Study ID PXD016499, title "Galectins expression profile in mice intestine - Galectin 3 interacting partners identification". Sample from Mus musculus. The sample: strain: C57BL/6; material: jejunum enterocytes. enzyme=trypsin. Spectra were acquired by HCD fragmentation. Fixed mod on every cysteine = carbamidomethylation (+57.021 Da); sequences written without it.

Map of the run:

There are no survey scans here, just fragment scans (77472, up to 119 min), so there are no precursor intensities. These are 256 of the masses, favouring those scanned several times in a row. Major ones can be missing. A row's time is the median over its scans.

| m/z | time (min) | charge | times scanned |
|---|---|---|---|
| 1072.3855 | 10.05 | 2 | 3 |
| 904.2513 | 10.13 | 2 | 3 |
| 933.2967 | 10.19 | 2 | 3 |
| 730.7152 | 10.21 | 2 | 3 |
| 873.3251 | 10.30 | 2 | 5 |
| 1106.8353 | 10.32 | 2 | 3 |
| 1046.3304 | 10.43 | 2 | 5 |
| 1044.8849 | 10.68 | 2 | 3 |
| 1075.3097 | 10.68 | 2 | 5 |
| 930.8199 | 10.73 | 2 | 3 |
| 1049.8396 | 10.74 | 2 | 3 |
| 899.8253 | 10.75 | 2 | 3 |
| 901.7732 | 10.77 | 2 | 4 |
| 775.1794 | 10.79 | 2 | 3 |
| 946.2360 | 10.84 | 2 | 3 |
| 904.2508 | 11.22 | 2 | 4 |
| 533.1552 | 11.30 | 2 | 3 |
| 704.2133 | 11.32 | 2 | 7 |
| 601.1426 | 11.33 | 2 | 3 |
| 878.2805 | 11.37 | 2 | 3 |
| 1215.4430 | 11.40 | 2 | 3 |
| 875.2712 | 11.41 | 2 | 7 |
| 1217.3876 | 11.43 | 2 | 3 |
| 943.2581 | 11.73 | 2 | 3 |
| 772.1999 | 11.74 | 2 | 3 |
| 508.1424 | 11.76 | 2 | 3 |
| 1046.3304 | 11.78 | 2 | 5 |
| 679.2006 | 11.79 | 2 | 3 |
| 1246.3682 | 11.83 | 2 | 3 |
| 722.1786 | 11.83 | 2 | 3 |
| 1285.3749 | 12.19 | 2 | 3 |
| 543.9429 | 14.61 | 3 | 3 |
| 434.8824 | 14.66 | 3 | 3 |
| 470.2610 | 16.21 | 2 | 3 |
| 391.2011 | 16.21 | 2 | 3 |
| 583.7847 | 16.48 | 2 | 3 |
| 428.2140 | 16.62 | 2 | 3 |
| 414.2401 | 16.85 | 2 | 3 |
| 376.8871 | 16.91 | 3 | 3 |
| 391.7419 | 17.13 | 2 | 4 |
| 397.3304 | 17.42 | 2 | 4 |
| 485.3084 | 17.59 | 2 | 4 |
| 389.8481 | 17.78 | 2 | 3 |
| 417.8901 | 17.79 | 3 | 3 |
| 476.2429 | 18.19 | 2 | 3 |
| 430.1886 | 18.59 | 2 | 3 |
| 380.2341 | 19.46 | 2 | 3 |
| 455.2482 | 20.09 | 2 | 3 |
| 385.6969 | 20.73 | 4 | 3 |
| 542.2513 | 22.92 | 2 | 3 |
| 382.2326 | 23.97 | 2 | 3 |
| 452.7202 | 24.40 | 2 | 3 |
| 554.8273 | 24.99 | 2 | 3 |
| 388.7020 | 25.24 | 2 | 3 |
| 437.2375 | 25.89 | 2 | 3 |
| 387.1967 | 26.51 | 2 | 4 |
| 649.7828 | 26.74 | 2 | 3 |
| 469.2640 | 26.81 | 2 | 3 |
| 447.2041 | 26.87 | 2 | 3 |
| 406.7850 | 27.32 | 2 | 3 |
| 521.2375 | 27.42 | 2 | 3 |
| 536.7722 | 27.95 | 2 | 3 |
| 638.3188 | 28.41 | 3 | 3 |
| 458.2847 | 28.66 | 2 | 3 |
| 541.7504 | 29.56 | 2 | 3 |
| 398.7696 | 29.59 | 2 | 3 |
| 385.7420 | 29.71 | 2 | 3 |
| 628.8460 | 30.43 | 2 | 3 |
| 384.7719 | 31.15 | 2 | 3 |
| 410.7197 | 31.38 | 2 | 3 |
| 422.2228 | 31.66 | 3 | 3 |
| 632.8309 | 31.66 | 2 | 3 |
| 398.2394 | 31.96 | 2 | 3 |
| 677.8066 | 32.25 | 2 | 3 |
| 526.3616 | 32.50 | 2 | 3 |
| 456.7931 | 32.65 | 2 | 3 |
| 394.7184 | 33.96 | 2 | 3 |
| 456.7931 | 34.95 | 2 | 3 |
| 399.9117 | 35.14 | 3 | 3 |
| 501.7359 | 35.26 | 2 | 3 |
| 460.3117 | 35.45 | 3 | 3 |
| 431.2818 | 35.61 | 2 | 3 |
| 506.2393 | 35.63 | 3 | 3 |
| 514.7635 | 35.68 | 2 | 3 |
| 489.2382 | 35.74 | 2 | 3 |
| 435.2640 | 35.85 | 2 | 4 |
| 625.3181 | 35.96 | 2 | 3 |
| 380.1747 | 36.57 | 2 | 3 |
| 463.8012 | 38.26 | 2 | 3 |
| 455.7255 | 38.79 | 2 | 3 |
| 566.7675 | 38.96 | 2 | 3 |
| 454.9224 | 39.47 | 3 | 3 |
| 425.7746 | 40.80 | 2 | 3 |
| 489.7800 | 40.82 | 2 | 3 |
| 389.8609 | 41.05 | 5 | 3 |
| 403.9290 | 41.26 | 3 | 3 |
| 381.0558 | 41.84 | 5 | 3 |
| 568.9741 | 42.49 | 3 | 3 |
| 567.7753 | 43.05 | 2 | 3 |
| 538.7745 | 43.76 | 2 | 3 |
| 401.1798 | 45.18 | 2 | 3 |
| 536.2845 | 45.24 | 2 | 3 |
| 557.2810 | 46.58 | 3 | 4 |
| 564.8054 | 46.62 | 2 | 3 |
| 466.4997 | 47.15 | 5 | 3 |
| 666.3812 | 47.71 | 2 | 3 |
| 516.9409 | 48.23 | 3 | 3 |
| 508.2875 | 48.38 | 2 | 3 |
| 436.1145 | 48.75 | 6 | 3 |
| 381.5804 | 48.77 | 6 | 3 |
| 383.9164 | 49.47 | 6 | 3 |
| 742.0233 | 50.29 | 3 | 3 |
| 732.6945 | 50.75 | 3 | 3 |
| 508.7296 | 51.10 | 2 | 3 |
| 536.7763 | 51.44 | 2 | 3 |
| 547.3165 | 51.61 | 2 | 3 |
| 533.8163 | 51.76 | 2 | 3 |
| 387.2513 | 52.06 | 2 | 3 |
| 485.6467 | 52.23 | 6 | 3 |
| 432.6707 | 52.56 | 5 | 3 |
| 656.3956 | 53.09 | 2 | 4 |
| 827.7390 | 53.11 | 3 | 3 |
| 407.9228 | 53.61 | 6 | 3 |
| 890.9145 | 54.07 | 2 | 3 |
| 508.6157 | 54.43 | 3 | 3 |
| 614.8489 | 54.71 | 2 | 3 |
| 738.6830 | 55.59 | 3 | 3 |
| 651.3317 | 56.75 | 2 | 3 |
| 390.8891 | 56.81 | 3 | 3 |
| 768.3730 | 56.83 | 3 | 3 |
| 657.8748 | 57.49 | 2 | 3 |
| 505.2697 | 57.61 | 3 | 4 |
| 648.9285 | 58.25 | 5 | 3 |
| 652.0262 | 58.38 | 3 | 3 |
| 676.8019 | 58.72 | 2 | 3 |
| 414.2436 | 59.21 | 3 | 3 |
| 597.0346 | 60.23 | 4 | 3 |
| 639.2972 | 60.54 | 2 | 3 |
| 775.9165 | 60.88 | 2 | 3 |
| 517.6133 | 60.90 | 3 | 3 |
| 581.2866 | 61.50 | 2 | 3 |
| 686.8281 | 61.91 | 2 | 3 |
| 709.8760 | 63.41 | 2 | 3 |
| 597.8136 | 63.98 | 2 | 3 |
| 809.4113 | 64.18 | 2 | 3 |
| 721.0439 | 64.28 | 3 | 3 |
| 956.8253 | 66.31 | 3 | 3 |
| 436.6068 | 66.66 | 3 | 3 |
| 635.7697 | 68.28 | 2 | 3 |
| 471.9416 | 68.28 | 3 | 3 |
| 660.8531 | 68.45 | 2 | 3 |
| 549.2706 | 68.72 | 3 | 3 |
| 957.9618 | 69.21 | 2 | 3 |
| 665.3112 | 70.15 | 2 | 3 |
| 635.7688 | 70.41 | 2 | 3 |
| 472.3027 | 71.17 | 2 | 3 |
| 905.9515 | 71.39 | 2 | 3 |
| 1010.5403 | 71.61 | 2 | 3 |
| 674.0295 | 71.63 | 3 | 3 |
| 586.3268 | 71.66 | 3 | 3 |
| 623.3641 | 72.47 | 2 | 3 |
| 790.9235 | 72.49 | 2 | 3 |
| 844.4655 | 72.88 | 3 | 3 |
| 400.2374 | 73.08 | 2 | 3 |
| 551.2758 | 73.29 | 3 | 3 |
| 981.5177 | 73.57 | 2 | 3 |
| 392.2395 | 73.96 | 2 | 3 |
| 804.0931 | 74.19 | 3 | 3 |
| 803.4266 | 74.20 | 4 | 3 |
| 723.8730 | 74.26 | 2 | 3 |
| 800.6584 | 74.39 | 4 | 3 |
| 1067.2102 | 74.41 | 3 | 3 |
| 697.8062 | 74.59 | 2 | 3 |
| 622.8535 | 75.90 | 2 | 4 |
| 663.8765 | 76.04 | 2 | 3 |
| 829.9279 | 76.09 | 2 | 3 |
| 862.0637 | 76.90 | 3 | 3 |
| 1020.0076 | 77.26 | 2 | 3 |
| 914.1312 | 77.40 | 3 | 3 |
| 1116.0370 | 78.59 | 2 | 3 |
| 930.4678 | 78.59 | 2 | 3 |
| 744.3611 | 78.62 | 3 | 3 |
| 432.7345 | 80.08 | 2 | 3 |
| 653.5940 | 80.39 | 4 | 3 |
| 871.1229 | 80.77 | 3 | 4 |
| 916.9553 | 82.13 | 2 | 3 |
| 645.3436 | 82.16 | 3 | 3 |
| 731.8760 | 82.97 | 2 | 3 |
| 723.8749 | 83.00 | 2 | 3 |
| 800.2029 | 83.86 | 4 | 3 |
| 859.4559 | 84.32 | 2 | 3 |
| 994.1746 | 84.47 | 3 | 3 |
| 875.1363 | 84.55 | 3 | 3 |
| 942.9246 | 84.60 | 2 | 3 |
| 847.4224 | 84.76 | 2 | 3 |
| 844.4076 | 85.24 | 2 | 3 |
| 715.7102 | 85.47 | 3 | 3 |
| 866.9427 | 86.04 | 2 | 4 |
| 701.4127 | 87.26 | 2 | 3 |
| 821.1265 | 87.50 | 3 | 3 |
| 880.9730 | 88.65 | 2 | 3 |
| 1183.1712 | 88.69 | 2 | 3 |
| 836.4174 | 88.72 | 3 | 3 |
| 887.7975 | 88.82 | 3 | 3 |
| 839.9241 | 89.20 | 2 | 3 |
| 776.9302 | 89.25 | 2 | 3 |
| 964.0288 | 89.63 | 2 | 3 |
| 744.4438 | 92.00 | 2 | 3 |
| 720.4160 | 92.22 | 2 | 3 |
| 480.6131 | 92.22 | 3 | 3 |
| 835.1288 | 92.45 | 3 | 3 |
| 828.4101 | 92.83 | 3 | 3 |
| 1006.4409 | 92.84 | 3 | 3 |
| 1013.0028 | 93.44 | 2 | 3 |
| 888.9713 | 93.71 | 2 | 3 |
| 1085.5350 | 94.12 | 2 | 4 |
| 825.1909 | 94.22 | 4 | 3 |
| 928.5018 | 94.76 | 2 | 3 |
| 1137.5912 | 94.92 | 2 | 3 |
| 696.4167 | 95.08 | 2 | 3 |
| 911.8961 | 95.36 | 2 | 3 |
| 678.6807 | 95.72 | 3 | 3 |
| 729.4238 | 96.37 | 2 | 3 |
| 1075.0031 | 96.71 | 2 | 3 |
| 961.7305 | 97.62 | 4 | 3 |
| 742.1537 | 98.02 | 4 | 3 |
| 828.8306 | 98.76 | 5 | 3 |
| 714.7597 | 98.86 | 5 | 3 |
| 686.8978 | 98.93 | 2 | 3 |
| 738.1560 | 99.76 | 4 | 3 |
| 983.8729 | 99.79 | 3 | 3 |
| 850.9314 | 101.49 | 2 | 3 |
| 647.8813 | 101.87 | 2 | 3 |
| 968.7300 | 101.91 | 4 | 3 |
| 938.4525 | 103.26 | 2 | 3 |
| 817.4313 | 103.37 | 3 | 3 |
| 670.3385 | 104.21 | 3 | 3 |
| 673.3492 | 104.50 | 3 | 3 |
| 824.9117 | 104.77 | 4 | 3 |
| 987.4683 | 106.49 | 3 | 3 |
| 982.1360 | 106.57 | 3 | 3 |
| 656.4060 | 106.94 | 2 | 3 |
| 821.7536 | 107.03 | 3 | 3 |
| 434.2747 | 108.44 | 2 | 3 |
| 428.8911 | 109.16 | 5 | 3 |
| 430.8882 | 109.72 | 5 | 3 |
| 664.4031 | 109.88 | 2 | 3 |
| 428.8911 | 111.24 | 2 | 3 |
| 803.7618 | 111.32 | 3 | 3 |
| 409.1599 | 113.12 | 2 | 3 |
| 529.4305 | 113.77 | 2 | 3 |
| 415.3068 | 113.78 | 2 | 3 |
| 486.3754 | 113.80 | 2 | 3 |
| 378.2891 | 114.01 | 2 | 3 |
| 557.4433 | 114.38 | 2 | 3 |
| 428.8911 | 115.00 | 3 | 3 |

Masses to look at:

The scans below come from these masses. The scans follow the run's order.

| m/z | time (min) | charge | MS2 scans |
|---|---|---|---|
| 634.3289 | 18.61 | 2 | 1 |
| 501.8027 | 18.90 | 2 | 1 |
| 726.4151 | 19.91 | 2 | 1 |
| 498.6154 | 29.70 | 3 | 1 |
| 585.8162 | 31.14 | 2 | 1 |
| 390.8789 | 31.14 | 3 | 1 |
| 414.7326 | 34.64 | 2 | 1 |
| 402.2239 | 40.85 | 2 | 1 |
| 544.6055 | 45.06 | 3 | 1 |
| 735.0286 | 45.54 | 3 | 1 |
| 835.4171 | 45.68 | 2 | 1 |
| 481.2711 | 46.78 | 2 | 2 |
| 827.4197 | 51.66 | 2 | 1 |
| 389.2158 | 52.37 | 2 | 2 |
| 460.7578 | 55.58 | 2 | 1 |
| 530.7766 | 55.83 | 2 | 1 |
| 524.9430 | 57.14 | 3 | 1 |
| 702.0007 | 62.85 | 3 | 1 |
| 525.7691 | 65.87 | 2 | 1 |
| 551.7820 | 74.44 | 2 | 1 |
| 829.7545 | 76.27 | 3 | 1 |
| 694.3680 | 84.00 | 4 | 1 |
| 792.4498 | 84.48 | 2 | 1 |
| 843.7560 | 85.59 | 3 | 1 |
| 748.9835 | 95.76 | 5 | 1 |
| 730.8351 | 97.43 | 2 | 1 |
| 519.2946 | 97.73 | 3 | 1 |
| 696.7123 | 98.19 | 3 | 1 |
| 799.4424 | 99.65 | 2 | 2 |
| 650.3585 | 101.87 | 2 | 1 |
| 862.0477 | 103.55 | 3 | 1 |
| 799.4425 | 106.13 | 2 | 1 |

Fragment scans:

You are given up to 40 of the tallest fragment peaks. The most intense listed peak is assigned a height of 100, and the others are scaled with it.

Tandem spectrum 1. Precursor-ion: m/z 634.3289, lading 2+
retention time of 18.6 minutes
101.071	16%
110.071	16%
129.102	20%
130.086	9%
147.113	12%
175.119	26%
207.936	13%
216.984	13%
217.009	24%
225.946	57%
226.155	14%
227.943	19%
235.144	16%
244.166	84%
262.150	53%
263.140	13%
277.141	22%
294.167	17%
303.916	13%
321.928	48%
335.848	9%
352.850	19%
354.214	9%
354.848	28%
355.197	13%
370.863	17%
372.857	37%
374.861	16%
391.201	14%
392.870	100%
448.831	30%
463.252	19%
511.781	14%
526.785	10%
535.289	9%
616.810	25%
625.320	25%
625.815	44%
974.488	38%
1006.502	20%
Best hit: HRGPLSASAESR, probable, 90%
Annotated peaks:
175.119  y1 +R
262.150  y2 +S
974.488  y10
294.167  b2 +HR
1006.502  b10
277.141  b2-NH3
625.320  precursor-H2O++
625.815  precursor-NH3++
355.197  internal GPLS
110.071  immonium H

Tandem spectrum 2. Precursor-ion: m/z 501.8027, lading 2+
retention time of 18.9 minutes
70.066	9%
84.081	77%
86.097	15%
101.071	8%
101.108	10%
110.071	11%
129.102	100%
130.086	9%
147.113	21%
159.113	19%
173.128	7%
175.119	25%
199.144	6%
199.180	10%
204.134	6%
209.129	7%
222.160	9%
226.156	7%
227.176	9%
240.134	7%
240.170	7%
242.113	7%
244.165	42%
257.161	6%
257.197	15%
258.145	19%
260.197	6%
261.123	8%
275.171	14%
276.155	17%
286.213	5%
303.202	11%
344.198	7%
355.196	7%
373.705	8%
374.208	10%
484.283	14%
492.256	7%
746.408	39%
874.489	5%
Best hit: KKPYLEPK, secure, 99%
Annotated peaks:
147.113  y1 +K
244.165  y2 +P
746.408  y6
373.705  y6++
257.197  b2 +KK
129.102  y1-H2O
130.086  y1-NH3
226.156  y2-H2O
355.196  y3-H2O
240.170  b2-NH3
101.108  a1
374.208  internal PYL
70.066  immonium P
84.081  immonium K-NH3
86.097  immonium L/I

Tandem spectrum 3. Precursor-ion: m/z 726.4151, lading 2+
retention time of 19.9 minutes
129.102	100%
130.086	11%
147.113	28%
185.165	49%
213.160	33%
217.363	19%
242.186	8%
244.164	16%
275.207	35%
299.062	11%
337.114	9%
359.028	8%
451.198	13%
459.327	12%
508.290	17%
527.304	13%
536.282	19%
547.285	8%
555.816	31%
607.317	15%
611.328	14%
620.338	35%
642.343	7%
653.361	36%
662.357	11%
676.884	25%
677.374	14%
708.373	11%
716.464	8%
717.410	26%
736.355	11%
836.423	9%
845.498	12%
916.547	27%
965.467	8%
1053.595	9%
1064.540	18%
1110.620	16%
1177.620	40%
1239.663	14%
Best hit: VLEGHAEKEALKK, secure, 99%
Annotated peaks:
147.113  y1 +K
275.207  y2 +K
459.327  y4 +AL
716.464  y6 +KE
845.498  y7 +E
916.547  y8 +A
1053.595  y9 +H
527.304  y9++
1110.620  y10 +G
555.816  y10++
1239.663  y11 +E
620.338  y11++
676.884  y12++ +L
213.160  b2 +VL
536.282  b5 +EGH
607.317  b6 +A
736.355  b7 +E
1064.540  b10 +KEA
1177.620  b11 +L
653.361  b12++ +K
129.102  y1-H2O
130.086  y1-NH3
611.328  y11-H2O++
185.165  a2
508.290  a5
717.410  precursor-H2O++
242.186  internal LK

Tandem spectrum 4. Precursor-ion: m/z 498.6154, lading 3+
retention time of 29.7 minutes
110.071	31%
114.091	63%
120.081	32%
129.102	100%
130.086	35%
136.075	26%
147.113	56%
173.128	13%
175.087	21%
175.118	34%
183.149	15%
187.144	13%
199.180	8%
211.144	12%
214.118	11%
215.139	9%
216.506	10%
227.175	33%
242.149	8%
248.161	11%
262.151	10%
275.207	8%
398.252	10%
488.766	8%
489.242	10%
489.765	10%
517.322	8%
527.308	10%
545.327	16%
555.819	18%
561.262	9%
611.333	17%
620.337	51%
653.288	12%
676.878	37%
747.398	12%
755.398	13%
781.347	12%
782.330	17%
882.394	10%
Compared with scan 3, the neutral mass is about 42.01 Da heavier. The peaks in common include scan 3's y1, y2, y9++, y10++, y11++ and y12++.
Best hit: [Acetyl]-VLEGHAEKEALKK, probable, 85%
Annotated peaks:
147.113  y1 +K
275.207  y2 +K
527.308  y9++
555.819  y10++ +G
620.337  y11++ +E
676.878  y12++ +L
129.102  y1-H2O
130.086  y1-NH3
611.333  y11-H2O++
114.091  a1
227.175  a2
110.071  immonium H

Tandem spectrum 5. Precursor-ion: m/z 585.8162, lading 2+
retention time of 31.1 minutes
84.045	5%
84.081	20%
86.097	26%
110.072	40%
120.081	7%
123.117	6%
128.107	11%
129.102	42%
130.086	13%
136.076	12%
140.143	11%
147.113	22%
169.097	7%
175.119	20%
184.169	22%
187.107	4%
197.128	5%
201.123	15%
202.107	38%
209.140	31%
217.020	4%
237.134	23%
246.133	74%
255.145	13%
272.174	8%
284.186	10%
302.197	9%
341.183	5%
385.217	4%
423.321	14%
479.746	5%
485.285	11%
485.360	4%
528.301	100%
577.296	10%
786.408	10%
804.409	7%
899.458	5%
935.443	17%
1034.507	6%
Best hit: DIRGETLNPR, probable, 90%
Annotated peaks:
175.119  y1 +R
272.174  y2 +P
786.408  y7
528.301  y9++ +IR
385.217  b3 +DIR
899.458  b8
255.145  y2-NH3
201.123  a2
577.296  precursor-NH3++
84.045  immonium E-H2O
86.097  immonium L/I

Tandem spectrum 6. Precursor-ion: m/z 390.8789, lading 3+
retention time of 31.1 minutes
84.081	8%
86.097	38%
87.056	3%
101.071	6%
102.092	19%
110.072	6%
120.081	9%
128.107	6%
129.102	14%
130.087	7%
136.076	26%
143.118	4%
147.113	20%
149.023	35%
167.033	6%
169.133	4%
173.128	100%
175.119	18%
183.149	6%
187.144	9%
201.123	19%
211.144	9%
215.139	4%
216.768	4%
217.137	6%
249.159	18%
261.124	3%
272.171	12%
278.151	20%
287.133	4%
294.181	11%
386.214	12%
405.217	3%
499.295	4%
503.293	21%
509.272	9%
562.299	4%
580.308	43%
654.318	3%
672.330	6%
Best hit: DIRGETLNPR, probable, 90%
Annotated peaks:
175.119  y1 +R
272.171  y2 +P
386.214  y3 +N
499.295  y4 +L
672.330  b6
654.318  b6-H2O
201.123  a2
86.097  immonium L/I
87.056  immonium N

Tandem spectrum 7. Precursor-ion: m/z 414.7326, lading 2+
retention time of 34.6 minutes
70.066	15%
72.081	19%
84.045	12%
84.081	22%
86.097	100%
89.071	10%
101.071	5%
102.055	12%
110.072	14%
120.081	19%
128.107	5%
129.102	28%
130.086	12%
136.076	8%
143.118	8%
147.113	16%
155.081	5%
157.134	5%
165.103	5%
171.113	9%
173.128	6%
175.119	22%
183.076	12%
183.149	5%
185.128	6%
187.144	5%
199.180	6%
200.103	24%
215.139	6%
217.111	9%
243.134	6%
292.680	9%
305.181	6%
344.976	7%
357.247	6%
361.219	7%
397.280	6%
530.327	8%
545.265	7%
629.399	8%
Best hit: none found

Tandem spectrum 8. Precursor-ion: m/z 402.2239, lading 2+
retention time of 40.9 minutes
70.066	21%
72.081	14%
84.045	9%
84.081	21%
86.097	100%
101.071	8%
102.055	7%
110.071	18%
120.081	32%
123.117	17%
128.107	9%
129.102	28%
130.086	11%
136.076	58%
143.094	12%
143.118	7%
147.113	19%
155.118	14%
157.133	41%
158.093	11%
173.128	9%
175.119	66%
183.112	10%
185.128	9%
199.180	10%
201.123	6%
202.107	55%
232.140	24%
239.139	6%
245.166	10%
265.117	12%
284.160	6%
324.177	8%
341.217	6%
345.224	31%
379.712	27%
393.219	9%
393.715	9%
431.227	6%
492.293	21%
Best hit: [Delta:H(2)C(2)]-GIDFIGR, probable, 90%
Annotated peaks:
175.119  y1 +R
232.140  y2 +G
345.224  y3 +I
492.293  y4 +F
84.045  b1 +[Delta:H(2)C(2)]-G
158.093  y1-NH3
284.160  a3
393.219  precursor-H2O++
393.715  precursor-NH3++
86.097  immonium L/I
120.081  immonium F

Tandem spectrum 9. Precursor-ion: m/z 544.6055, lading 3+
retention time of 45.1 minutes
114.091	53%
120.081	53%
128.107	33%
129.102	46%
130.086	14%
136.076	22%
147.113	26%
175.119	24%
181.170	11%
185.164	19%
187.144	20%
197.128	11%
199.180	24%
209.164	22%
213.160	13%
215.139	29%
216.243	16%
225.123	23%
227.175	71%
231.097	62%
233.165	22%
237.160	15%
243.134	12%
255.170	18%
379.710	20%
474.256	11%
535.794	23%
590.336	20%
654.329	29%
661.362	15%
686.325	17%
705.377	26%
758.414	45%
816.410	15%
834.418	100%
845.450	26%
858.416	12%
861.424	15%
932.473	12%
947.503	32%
Best hit: LFNYM[Oxidation]YSTAPRPR, probable, 90%
Annotated peaks:
175.119  y1 +R
947.503  y8
474.256  y8++
686.325  y11++ +NYM[Oxidation]
654.329  y11-CH4SO++
233.165  a2
120.081  immonium F
136.076  immonium Y

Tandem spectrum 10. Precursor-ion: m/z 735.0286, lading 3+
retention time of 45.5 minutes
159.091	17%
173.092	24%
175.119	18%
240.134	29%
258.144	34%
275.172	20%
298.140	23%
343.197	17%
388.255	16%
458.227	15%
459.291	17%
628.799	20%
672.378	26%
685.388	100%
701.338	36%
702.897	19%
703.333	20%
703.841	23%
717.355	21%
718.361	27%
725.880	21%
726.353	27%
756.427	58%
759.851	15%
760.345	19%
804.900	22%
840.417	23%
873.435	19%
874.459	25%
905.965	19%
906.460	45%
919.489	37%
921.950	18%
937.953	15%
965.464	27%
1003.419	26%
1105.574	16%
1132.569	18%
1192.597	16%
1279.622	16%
Best hit: AEKELESHSSWYAPEALQK, secure, 99%
Annotated peaks:
275.172  y2 +QK
388.255  y3 +L
459.291  y4 +A
685.388  y6 +PE
343.197  y6++
756.427  y7 +A
919.489  y8 +Y
1105.574  y9 +W
1192.597  y10 +S
1279.622  y11 +S
873.435  y15++
937.953  y16++ +E
458.227  b4
759.851  b13++
258.144  y2-NH3
173.092  a2
298.140  internal APE
159.091  immonium W

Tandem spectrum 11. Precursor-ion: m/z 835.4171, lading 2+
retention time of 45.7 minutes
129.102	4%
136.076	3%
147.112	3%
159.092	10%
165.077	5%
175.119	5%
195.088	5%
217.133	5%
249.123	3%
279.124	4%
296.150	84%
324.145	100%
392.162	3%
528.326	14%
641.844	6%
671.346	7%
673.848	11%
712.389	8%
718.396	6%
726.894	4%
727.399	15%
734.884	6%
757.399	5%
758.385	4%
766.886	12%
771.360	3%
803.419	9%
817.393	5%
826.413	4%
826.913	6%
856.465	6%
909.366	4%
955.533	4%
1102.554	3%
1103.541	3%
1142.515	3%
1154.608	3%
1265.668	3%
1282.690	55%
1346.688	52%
Best hit: HWPFM[Oxidation]VVNDAGRPK, secure, 99%
Annotated peaks:
147.112  y1 +K
528.326  y5
757.399  y7 +ND
856.465  y8 +V
955.533  y9 +V
1346.688  y12 +PFM[Oxidation]
673.848  y12++
766.886  y13++ +W
324.145  b2 +HW
1142.515  b9
129.102  y1-H2O
1282.690  y12-CH4SO
641.844  y12-CH4SO++
734.884  y13-CH4SO++
758.385  y13-NH3++
296.150  a2
803.419  precursor-CH4SO++
826.413  precursor-H2O++
826.913  precursor-NH3++
392.162  internal PFM[Oxidation]
159.092  immonium W

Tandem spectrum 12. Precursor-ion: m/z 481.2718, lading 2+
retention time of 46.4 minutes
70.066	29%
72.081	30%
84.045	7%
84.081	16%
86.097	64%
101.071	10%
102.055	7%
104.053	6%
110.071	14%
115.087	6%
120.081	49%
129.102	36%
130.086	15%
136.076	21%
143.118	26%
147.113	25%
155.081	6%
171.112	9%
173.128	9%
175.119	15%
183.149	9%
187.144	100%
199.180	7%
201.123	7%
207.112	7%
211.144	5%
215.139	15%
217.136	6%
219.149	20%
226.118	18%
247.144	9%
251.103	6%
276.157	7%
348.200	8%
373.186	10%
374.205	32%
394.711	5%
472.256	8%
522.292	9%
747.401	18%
Best hit: TLPQFVEK, secure, 98%
Annotated peaks:
147.113  y1 +K
276.157  y2 +E
522.292  y4 +FV
747.401  y6 +PQ
374.205  y6++
215.139  b2 +TL
129.102  y1-H2O
130.086  y1-NH3
187.144  a2
183.149  internal LP-CO
211.144  internal LP
219.149  internal FV-CO
226.118  internal PQ
247.144  internal FV
373.186  internal PQF
472.256  internal PQFV
70.066  immonium P
72.081  immonium V
84.045  immonium E-H2O
84.081  immonium K-NH3
86.097  immonium L/I
101.071  immonium Q
102.055  immonium E
120.081  immonium F

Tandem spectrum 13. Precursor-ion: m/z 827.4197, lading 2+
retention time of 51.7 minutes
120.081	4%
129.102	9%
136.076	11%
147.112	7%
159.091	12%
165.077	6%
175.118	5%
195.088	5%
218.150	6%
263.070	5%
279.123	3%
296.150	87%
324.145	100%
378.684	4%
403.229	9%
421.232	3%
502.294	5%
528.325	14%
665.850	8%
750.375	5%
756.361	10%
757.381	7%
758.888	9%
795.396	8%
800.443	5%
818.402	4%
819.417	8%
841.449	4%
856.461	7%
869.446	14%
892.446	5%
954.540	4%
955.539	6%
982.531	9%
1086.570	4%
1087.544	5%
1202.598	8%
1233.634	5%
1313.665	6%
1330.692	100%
Compared with scan 11, this peptide measures about 15.99 Da lighter. Recurring here: that scan's b2, y1, y5, y8 and y9. Moved by the same mass, divided by the ion's charge: scan 11's y12 to 1330.692, y12++ to 665.850, y13++ to 758.888.
Best hit: HWPFMVVNDAGRPK, secure, 99%
Annotated peaks:
147.112  y1 +K
528.325  y5
856.461  y8 +VND
955.539  y9 +V
1086.570  y10 +M
1233.634  y11 +F
1330.692  y12 +P
665.850  y12++
758.888  y13++ +W
324.145  b2 +HW
129.102  y1-H2O
1313.665  y12-NH3
750.375  y13-NH3++
296.150  a2
120.081  immonium F
159.091  immonium W

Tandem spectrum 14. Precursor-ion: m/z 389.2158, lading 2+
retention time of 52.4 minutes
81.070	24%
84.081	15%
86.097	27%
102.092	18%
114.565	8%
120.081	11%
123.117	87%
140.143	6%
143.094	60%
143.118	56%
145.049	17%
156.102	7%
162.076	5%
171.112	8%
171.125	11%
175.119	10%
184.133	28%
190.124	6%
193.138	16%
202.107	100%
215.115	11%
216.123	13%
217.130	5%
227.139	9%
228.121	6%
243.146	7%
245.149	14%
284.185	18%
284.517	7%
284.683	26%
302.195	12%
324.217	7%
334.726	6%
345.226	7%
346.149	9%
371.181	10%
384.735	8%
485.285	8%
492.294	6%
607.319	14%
Against scan 8, the neutral mass is about 26.02 Da lighter. Recurring here: scan 8's y1, y3 and y4.
Best hit: GIDFIGR, secure, 98%
Annotated peaks:
175.119  y1 +R
345.226  y3 +IG
492.294  y4 +F
607.319  y5 +D
171.112  b2 +GI
215.115  y2-NH3
143.118  a2
86.097  immonium L/I
120.081  immonium F

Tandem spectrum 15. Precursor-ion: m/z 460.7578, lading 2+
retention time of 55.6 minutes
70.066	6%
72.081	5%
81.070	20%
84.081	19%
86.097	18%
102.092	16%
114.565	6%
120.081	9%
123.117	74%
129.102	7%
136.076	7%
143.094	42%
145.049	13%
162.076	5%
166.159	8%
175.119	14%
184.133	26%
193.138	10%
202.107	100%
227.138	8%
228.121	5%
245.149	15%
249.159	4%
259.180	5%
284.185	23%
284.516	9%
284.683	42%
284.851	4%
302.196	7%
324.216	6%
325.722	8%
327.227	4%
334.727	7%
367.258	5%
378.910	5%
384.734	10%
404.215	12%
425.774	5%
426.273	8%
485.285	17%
Best hit: LPDTLFSK, uncertain, 60%
Annotated peaks:
404.215  y7++
129.102  y1-H2O
70.066  immonium P
84.081  immonium K-NH3
86.097  immonium L/I
120.081  immonium F

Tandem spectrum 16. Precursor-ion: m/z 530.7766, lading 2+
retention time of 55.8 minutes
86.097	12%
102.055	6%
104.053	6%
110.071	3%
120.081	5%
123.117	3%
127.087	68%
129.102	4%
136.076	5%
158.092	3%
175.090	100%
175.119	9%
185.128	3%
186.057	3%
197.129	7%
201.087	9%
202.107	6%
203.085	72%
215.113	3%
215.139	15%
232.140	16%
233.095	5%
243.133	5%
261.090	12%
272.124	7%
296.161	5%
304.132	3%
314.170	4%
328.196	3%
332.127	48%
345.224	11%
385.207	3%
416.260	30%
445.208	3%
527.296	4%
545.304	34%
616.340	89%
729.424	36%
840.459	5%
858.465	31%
Best hit: AMEIAEALGR, secure, 99%
Annotated peaks:
175.119  y1 +R
232.140  y2 +G
345.224  y3 +L
416.260  y4 +A
545.304  y5 +E
616.340  y6 +A
729.424  y7 +I
858.465  y8 +E
203.085  b2 +AM
332.127  b3 +E
445.208  b4 +I
158.092  y1-NH3
215.113  y2-NH3
328.196  y3-NH3
527.296  y5-H2O
840.459  y8-H2O
175.090  a2
304.132  a3
185.128  internal IA
201.087  internal AE
215.139  internal EI-CO
233.095  internal ME-CO
243.133  internal EI
261.090  internal ME
272.124  internal AEA
296.161  internal EIA-H2O
314.170  internal EIA
385.207  internal IAEA
86.097  immonium L/I
102.055  immonium E
104.053  immonium M

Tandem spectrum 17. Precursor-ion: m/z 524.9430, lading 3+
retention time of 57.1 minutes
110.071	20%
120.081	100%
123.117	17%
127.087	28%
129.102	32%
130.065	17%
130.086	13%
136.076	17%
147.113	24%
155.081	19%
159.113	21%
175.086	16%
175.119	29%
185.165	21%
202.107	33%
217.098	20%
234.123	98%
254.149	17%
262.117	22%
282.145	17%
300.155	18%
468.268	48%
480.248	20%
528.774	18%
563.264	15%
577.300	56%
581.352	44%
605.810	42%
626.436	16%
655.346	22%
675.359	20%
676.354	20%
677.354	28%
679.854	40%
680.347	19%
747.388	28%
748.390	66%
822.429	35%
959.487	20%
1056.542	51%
Best hit: [Acetyl]-VHQEIDEVIGHVR, outside chance, 30%
Annotated peaks:
175.119  y1 +R
468.268  y4 +GHV
581.352  y5 +I
110.071  immonium H

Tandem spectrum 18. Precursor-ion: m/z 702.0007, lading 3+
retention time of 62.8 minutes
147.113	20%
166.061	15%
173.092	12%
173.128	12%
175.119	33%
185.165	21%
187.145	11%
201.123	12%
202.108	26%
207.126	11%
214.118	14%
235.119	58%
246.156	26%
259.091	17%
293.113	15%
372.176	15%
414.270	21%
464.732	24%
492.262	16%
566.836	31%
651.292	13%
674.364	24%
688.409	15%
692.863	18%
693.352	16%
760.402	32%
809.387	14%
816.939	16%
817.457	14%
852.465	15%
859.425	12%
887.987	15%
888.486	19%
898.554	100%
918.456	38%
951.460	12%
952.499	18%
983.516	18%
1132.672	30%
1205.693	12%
Best hit: AMGNLQIDFADPQRADDAR, probable, 85%
Annotated peaks:
175.119  y1 +R
246.156  y2 +A
464.732  y8++
809.387  y14++
951.460  y17++ +GNL

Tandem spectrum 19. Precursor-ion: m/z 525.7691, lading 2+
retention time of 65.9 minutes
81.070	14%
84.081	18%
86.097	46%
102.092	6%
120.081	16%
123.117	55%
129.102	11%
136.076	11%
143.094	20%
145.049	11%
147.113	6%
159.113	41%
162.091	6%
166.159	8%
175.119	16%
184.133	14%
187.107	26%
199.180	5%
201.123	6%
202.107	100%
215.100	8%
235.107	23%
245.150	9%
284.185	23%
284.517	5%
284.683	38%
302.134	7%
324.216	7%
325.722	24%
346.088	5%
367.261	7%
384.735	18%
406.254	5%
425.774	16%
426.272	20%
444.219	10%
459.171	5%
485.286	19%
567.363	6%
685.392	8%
Best hit: DFGPVGIMSK, uncertain, 60%
Annotated peaks:
147.113  y1 +K
129.102  y1-H2O
235.107  a2
84.081  immonium K-NH3
86.097  immonium L/I
120.081  immonium F

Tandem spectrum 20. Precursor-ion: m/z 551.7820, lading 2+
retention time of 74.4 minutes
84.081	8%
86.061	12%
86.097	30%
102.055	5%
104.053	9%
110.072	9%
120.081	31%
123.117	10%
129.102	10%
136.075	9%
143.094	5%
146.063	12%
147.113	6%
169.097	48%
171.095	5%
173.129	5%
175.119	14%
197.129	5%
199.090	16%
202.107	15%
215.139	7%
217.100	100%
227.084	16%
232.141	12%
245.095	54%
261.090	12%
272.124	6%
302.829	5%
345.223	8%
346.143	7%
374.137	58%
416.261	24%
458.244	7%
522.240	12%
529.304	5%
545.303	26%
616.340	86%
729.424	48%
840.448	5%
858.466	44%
Against scan 16, the neutral mass is about 42.01 Da heavier. Recurring here: scan 16's y1, y2, y3, y4, y5, y6, y7 and y8. Shifted by that mass: that scan's b2 to 245.095, b3 to 374.137.
Best hit: [Acetyl]-AMEIAEALGR, favoured, 80%
Annotated peaks:
175.119  y1 +R
232.141  y2 +G
345.223  y3 +L
416.261  y4 +A
545.303  y5 +E
616.340  y6 +A
729.424  y7 +I
858.466  y8 +E
245.095  b2 +[Acetyl]-AM
374.137  b3 +E
840.448  y8-H2O
227.084  b2-H2O
86.061  a1
217.100  a2
346.143  a3
261.090  internal ME
272.124  internal AEA
86.097  immonium L/I
102.055  immonium E
104.053  immonium M

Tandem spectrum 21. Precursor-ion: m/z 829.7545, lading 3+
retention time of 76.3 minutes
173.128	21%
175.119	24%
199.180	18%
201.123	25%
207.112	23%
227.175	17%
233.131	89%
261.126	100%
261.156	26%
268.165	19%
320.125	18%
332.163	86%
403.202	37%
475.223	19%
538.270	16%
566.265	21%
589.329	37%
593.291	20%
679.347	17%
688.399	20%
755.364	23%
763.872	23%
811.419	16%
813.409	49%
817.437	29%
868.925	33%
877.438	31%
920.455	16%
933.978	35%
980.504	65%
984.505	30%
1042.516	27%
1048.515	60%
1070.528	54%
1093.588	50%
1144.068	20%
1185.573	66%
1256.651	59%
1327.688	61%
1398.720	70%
Best hit: LSFGDTLQVQNVHGAFNALGGADR, secure, 99%
Annotated peaks:
175.119  y1 +R
475.223  y5
920.455  y9
1048.515  y11 +GA
1185.573  y12 +H
593.291  y12++
763.872  y15++ +QNV
813.409  y16++ +V
877.438  y17++ +Q
933.978  y18++ +L
984.505  y19++ +T
1070.528  y21++ +GD
1144.068  y22++ +F
201.123  b2 +LS
868.925  y17-NH3++
173.128  a2
320.125  internal FGD
Likely co-fragmented peptide: M[Oxidation]LAAYLYEVSQLKN/2 at m/z 829.93, with b2 261.126, y2 261.156, b3 332.163, b4 403.202, b5 566.265, y5 589.329, b6 679.347, y6 688.399, y7 817.437, y8 980.504, y9 1093.588, y10 1256.651, y11 1327.688, y12 1398.720

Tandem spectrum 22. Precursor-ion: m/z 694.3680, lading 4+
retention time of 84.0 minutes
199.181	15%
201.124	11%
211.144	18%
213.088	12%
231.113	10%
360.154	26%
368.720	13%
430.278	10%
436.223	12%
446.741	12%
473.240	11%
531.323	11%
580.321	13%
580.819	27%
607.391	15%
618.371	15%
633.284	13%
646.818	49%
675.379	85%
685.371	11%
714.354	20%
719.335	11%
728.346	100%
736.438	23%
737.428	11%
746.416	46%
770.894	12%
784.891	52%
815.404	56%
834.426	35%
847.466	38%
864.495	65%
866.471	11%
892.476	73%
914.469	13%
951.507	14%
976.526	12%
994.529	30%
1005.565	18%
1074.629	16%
Best hit: ILTHFHTTPEDYIVIFTAGSTAALR, probable, 90%
Annotated peaks:
430.278  y4
531.323  y5 +T
675.379  y7 +GS
746.416  y8 +A
847.466  y9 +T
994.529  y10 +F
951.507  b8
646.818  b11++ +PED
728.346  b12++ +Y
784.891  b13++ +I
834.426  b14++ +V
976.526  y10-H2O
199.181  a2

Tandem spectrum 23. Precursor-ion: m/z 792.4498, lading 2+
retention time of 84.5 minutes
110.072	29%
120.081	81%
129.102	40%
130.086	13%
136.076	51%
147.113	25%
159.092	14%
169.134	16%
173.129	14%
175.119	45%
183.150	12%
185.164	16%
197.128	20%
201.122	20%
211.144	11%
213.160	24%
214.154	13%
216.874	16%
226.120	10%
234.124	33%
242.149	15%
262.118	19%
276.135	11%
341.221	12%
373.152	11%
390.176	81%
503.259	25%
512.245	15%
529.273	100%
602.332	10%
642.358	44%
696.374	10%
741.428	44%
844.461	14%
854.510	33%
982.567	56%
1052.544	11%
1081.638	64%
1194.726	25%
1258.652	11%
Best hit: NFQIVQLVIPQER, secure, 99%
Annotated peaks:
175.119  y1 +R
529.273  y4 +PQE
642.358  y5 +I
741.428  y6 +V
854.510  y7 +L
982.567  y8 +Q
1081.638  y9 +V
1194.726  y10 +I
262.118  b2 +NF
390.176  b3 +Q
503.259  b4 +I
602.332  b5 +V
512.245  y4-NH3
373.152  b3-NH3
234.124  a2
183.150  internal IP-CO
185.164  internal IV-CO
211.144  internal IP
213.160  internal IV
214.154  internal QI-CO
226.120  internal PQ
242.149  internal QI
276.135  internal FQ
341.221  internal QIV
120.081  immonium F

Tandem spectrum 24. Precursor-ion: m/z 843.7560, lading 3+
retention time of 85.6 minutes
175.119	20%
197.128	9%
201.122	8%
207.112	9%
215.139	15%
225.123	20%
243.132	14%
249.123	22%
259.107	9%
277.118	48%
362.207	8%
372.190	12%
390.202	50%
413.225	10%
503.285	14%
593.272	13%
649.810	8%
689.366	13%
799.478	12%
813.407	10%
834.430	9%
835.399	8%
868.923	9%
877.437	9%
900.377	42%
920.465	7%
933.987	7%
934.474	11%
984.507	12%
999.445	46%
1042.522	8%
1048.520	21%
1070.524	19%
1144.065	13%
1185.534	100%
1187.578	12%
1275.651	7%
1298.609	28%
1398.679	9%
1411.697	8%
Best hit: [Acetyl]-LSFGDTLQVQNVHGAFNALGGADR, uncertain, 40%
Annotated peaks:
175.119  y1 +R
920.465  y9
1048.520  y11 +GA
1398.679  y14 +NVH
813.407  y16++ +VQ
877.437  y17++ +Q
933.987  y18++ +L
984.507  y19++ +T
1070.524  y21++ +GD
1144.065  y22++ +F
1187.578  y23++ +S
243.132  b2 +[Acetyl]-LS
390.202  b3 +F
868.923  y17-NH3++
225.123  b2-H2O
372.190  b3-H2O
215.139  a2
362.207  a3

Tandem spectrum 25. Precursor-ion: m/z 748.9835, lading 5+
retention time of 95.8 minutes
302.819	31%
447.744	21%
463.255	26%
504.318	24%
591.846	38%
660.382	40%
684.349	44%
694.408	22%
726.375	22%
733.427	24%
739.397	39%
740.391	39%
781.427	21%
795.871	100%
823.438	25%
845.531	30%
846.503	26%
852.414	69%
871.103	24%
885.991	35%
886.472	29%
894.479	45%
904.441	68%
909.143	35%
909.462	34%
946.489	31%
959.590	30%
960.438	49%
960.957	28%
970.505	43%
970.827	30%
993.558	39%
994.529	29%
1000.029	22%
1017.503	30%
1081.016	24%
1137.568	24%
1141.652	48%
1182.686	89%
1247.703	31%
Best hit: LTCTANTAALLISHLLQSEIGDYDETLDREHLK, probable, 90%
Annotated peaks:
795.871  y13++
852.414  y14++ +I
960.438  y16++ +SE
1081.016  y18++ +LQ
1137.568  y19++ +L
871.103  y22+++ +ISH
946.489  y24+++ +LL
1017.503  b10
993.558  y8-H2O
994.529  y8-NH3

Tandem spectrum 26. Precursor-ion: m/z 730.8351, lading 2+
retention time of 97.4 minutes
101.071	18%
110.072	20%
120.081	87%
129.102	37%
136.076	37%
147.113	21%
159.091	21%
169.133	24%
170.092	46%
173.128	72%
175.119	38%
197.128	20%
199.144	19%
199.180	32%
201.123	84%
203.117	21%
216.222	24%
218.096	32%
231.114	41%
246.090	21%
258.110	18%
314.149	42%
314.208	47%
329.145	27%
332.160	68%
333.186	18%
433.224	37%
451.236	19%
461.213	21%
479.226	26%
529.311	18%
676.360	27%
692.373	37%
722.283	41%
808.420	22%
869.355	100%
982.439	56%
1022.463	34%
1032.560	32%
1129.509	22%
Best hit: [Delta:H(2)C(2)]-FGTFLFNCDSAR, probable, 85%
Annotated peaks:
175.119  y1 +R
333.186  y3 +SA
722.283  y6 +NCD
869.355  y7 +F
982.439  y8 +L
1129.509  y9 +F
231.114  b2 +[Delta:H(2)C(2)]-FG
332.160  b3 +T
479.226  b4 +F
314.149  b3-H2O
461.213  b4-H2O
203.117  a2
451.236  a4
120.081  immonium F

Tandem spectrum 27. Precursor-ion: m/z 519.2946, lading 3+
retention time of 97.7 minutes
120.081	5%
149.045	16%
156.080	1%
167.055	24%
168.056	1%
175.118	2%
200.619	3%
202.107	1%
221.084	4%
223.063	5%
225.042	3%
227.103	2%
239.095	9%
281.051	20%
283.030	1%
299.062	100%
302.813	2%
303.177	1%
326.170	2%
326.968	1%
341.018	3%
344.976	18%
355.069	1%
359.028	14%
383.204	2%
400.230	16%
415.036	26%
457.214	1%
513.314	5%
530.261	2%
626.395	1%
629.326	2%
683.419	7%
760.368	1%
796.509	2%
Best hit: VGFPEVMLGILPGAR, secure, 99%
Annotated peaks:
175.118  y1 +R
303.177  y3 +GA
400.230  y4 +P
200.619  y4++
513.314  y5 +L
626.395  y6 +I
683.419  y7 +G
796.509  y8 +L
530.261  b5
629.326  b6 +V
760.368  b7 +M
383.204  b4-H2O
120.081  immonium F

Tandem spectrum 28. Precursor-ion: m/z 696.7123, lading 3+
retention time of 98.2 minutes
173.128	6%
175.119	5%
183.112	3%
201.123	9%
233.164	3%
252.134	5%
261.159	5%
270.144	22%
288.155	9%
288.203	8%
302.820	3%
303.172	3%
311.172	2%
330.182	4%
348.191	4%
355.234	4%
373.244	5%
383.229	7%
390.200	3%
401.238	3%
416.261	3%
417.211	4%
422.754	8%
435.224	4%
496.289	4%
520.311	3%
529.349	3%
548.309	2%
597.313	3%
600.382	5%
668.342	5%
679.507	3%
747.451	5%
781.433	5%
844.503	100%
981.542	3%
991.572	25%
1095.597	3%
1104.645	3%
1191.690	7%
Best hit: QSLLGLSFFNSILAHGDLR, probable, 90%
Annotated peaks:
175.119  y1 +R
288.203  y2 +L
597.313  y5 +HGD
668.342  y6 +A
781.433  y7 +L
981.542  y9 +SI
1095.597  y10 +N
548.309  y10++
311.172  b3-H2O

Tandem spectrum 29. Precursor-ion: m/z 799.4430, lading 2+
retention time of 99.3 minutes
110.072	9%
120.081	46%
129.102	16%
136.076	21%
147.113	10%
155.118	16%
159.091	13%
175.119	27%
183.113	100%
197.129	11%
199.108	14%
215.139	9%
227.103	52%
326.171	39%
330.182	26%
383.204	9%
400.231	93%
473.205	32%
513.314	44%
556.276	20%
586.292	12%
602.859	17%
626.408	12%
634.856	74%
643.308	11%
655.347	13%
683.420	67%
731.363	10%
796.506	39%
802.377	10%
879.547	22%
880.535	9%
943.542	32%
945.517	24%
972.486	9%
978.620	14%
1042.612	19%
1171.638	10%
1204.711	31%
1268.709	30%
Compared with scan 27, the neutral mass is about 42.01 Da heavier. The peaks in common include scan 27's y1, y4, y5, y7 and y8. Moved by the same mass: that scan's b7 to 802.377.
Best hit: [Delta:H(2)C(2)]-VGFPEVM[Oxidation]LGILPGAR, probable, 85%
Annotated peaks:
175.119  y1 +R
400.231  y4 +PGA
513.314  y5 +L
683.420  y7 +GI
796.506  y8 +L
943.542  y9 +M[Oxidation]
1042.612  y10 +V
1171.638  y11 +E
1268.709  y12 +P
634.856  y12++
183.113  b2 +[Delta:H(2)C(2)]-VG
330.182  b3 +F
556.276  b5 +PE
655.347  b6 +V
802.377  b7 +M[Oxidation]
972.486  b9 +LG
383.204  y4-NH3
879.547  y9-CH4SO
1204.711  y12-CH4SO
602.859  y12-CH4SO++
155.118  a2
199.108  internal PE-CO
227.103  internal PE
326.171  internal PEV
473.205  internal PEVM[Oxidation]
586.292  internal PEVM[Oxidation]L
643.308  internal PEVM[Oxidation]LG
120.081  immonium F

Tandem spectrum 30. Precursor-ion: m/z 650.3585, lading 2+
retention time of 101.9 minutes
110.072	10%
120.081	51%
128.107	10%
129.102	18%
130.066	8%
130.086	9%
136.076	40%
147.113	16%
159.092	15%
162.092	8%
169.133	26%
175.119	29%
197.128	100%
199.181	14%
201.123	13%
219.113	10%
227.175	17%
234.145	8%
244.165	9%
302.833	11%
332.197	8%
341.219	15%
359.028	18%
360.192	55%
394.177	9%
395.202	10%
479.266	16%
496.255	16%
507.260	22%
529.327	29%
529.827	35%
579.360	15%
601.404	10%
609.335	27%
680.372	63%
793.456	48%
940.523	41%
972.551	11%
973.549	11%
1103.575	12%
Best hit: [Delta:H(2)C(2)]-LGYFLALTGYR, probable, 90%
Annotated peaks:
175.119  y1 +R
395.202  y3 +GY
496.255  y4 +T
609.335  y5 +L
680.372  y6 +A
793.456  y7 +L
940.523  y8 +F
197.128  b2 +[Delta:H(2)C(2)]-LG
360.192  b3 +Y
507.260  b4 +F
169.133  a2
332.197  a3
479.266  a4
120.081  immonium F
136.076  immonium Y

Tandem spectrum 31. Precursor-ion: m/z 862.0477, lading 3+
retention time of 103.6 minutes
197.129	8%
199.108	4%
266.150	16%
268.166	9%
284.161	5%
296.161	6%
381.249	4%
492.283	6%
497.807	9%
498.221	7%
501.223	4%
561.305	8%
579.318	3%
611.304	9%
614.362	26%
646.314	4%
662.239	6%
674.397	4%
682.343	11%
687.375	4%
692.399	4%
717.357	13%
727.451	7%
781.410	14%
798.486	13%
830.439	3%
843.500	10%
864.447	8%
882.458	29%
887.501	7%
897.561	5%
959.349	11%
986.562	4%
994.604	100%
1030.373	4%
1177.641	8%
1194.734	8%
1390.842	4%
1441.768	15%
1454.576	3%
Best hit: no confident match

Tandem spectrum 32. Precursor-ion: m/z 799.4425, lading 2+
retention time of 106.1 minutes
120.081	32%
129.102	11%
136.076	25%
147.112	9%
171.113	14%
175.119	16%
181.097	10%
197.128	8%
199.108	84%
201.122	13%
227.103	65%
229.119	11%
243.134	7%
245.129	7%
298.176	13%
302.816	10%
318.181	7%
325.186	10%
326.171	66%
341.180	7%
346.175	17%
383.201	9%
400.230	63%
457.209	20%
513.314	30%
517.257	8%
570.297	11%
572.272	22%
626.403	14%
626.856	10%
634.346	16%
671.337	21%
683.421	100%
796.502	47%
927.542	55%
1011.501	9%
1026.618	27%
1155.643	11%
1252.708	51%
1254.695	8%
Relative to scan 27, the neutral mass is about 42.01 Da heavier. Recurring here: that scan's y1, y4, y5, y6, y7 and y8. Moved by the same mass: that scan's b5 to 572.272, b6 to 671.337.
Best hit: [Acetyl]-VGFPEVMLGILPGAR, probable, 90%
Annotated peaks:
175.119  y1 +R
400.230  y4 +PGA
513.314  y5 +L
626.403  y6 +I
683.421  y7 +G
796.502  y8 +L
927.542  y9 +M
1026.618  y10 +V
1155.643  y11 +E
1252.708  y12 +P
626.856  y12++
199.108  b2 +[Acetyl]-VG
346.175  b3 +F
572.272  b5 +PE
671.337  b6 +V
383.201  y4-NH3
181.097  b2-H2O
171.113  a2
318.181  a3
201.122  internal EV-CO
227.103  internal PE
229.119  internal EV
245.129  internal FP
326.171  internal PEV
457.209  internal PEVM
570.297  internal PEVML
120.081  immonium F

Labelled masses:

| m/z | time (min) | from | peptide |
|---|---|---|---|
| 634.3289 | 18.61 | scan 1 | HRGPLSASAESR |
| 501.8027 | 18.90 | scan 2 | KKPYLEPK |
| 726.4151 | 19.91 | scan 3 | VLEGHAEKEALKK |
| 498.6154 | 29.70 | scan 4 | [Acetyl]-VLEGHAEKEALKK |
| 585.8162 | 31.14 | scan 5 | DIRGETLNPR |
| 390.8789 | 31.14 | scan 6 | DIRGETLNPR |
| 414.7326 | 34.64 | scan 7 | unknown |
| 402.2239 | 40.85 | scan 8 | [Delta:H(2)C(2)]-GIDFIGR |
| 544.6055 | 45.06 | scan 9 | LFNYM[Oxidation]YSTAPRPR |
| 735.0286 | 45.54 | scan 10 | AEKELESHSSWYAPEALQK |
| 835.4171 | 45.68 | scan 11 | HWPFM[Oxidation]VVNDAGRPK |
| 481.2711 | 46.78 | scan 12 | TLPQFVEK |
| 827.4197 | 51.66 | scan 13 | HWPFMVVNDAGRPK |
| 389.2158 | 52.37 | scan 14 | GIDFIGR |
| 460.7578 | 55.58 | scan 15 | LPDTLFSK (uncertain) |
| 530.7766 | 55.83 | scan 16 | AMEIAEALGR |
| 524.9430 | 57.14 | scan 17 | [Acetyl]-VHQEIDEVIGHVR (only a guess) |
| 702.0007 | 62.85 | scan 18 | AMGNLQIDFADPQRADDAR |
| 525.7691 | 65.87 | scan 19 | DFGPVGIMSK (uncertain) |
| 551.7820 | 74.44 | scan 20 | [Acetyl]-AMEIAEALGR (uncertain) |
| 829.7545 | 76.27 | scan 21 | LSFGDTLQVQNVHGAFNALGGADR |
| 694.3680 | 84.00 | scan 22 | ILTHFHTTPEDYIVIFTAGSTAALR |
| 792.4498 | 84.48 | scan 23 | NFQIVQLVIPQER |
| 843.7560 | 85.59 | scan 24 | [Acetyl]-LSFGDTLQVQNVHGAFNALGGADR (only a guess) |
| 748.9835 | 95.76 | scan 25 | LTCTANTAALLISHLLQSEIGDYDETLDREHLK |
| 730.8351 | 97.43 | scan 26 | [Delta:H(2)C(2)]-FGTFLFNCDSAR |
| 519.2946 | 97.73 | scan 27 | VGFPEVMLGILPGAR |
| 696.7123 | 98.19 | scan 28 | QSLLGLSFFNSILAHGDLR |
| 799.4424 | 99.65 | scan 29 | [Delta:H(2)C(2)]-VGFPEVM[Oxidation]LGILPGAR |
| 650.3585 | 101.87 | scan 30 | [Delta:H(2)C(2)]-LGYFLALTGYR |
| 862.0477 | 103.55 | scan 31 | unknown |
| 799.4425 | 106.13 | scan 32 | [Acetyl]-VGFPEVMLGILPGAR |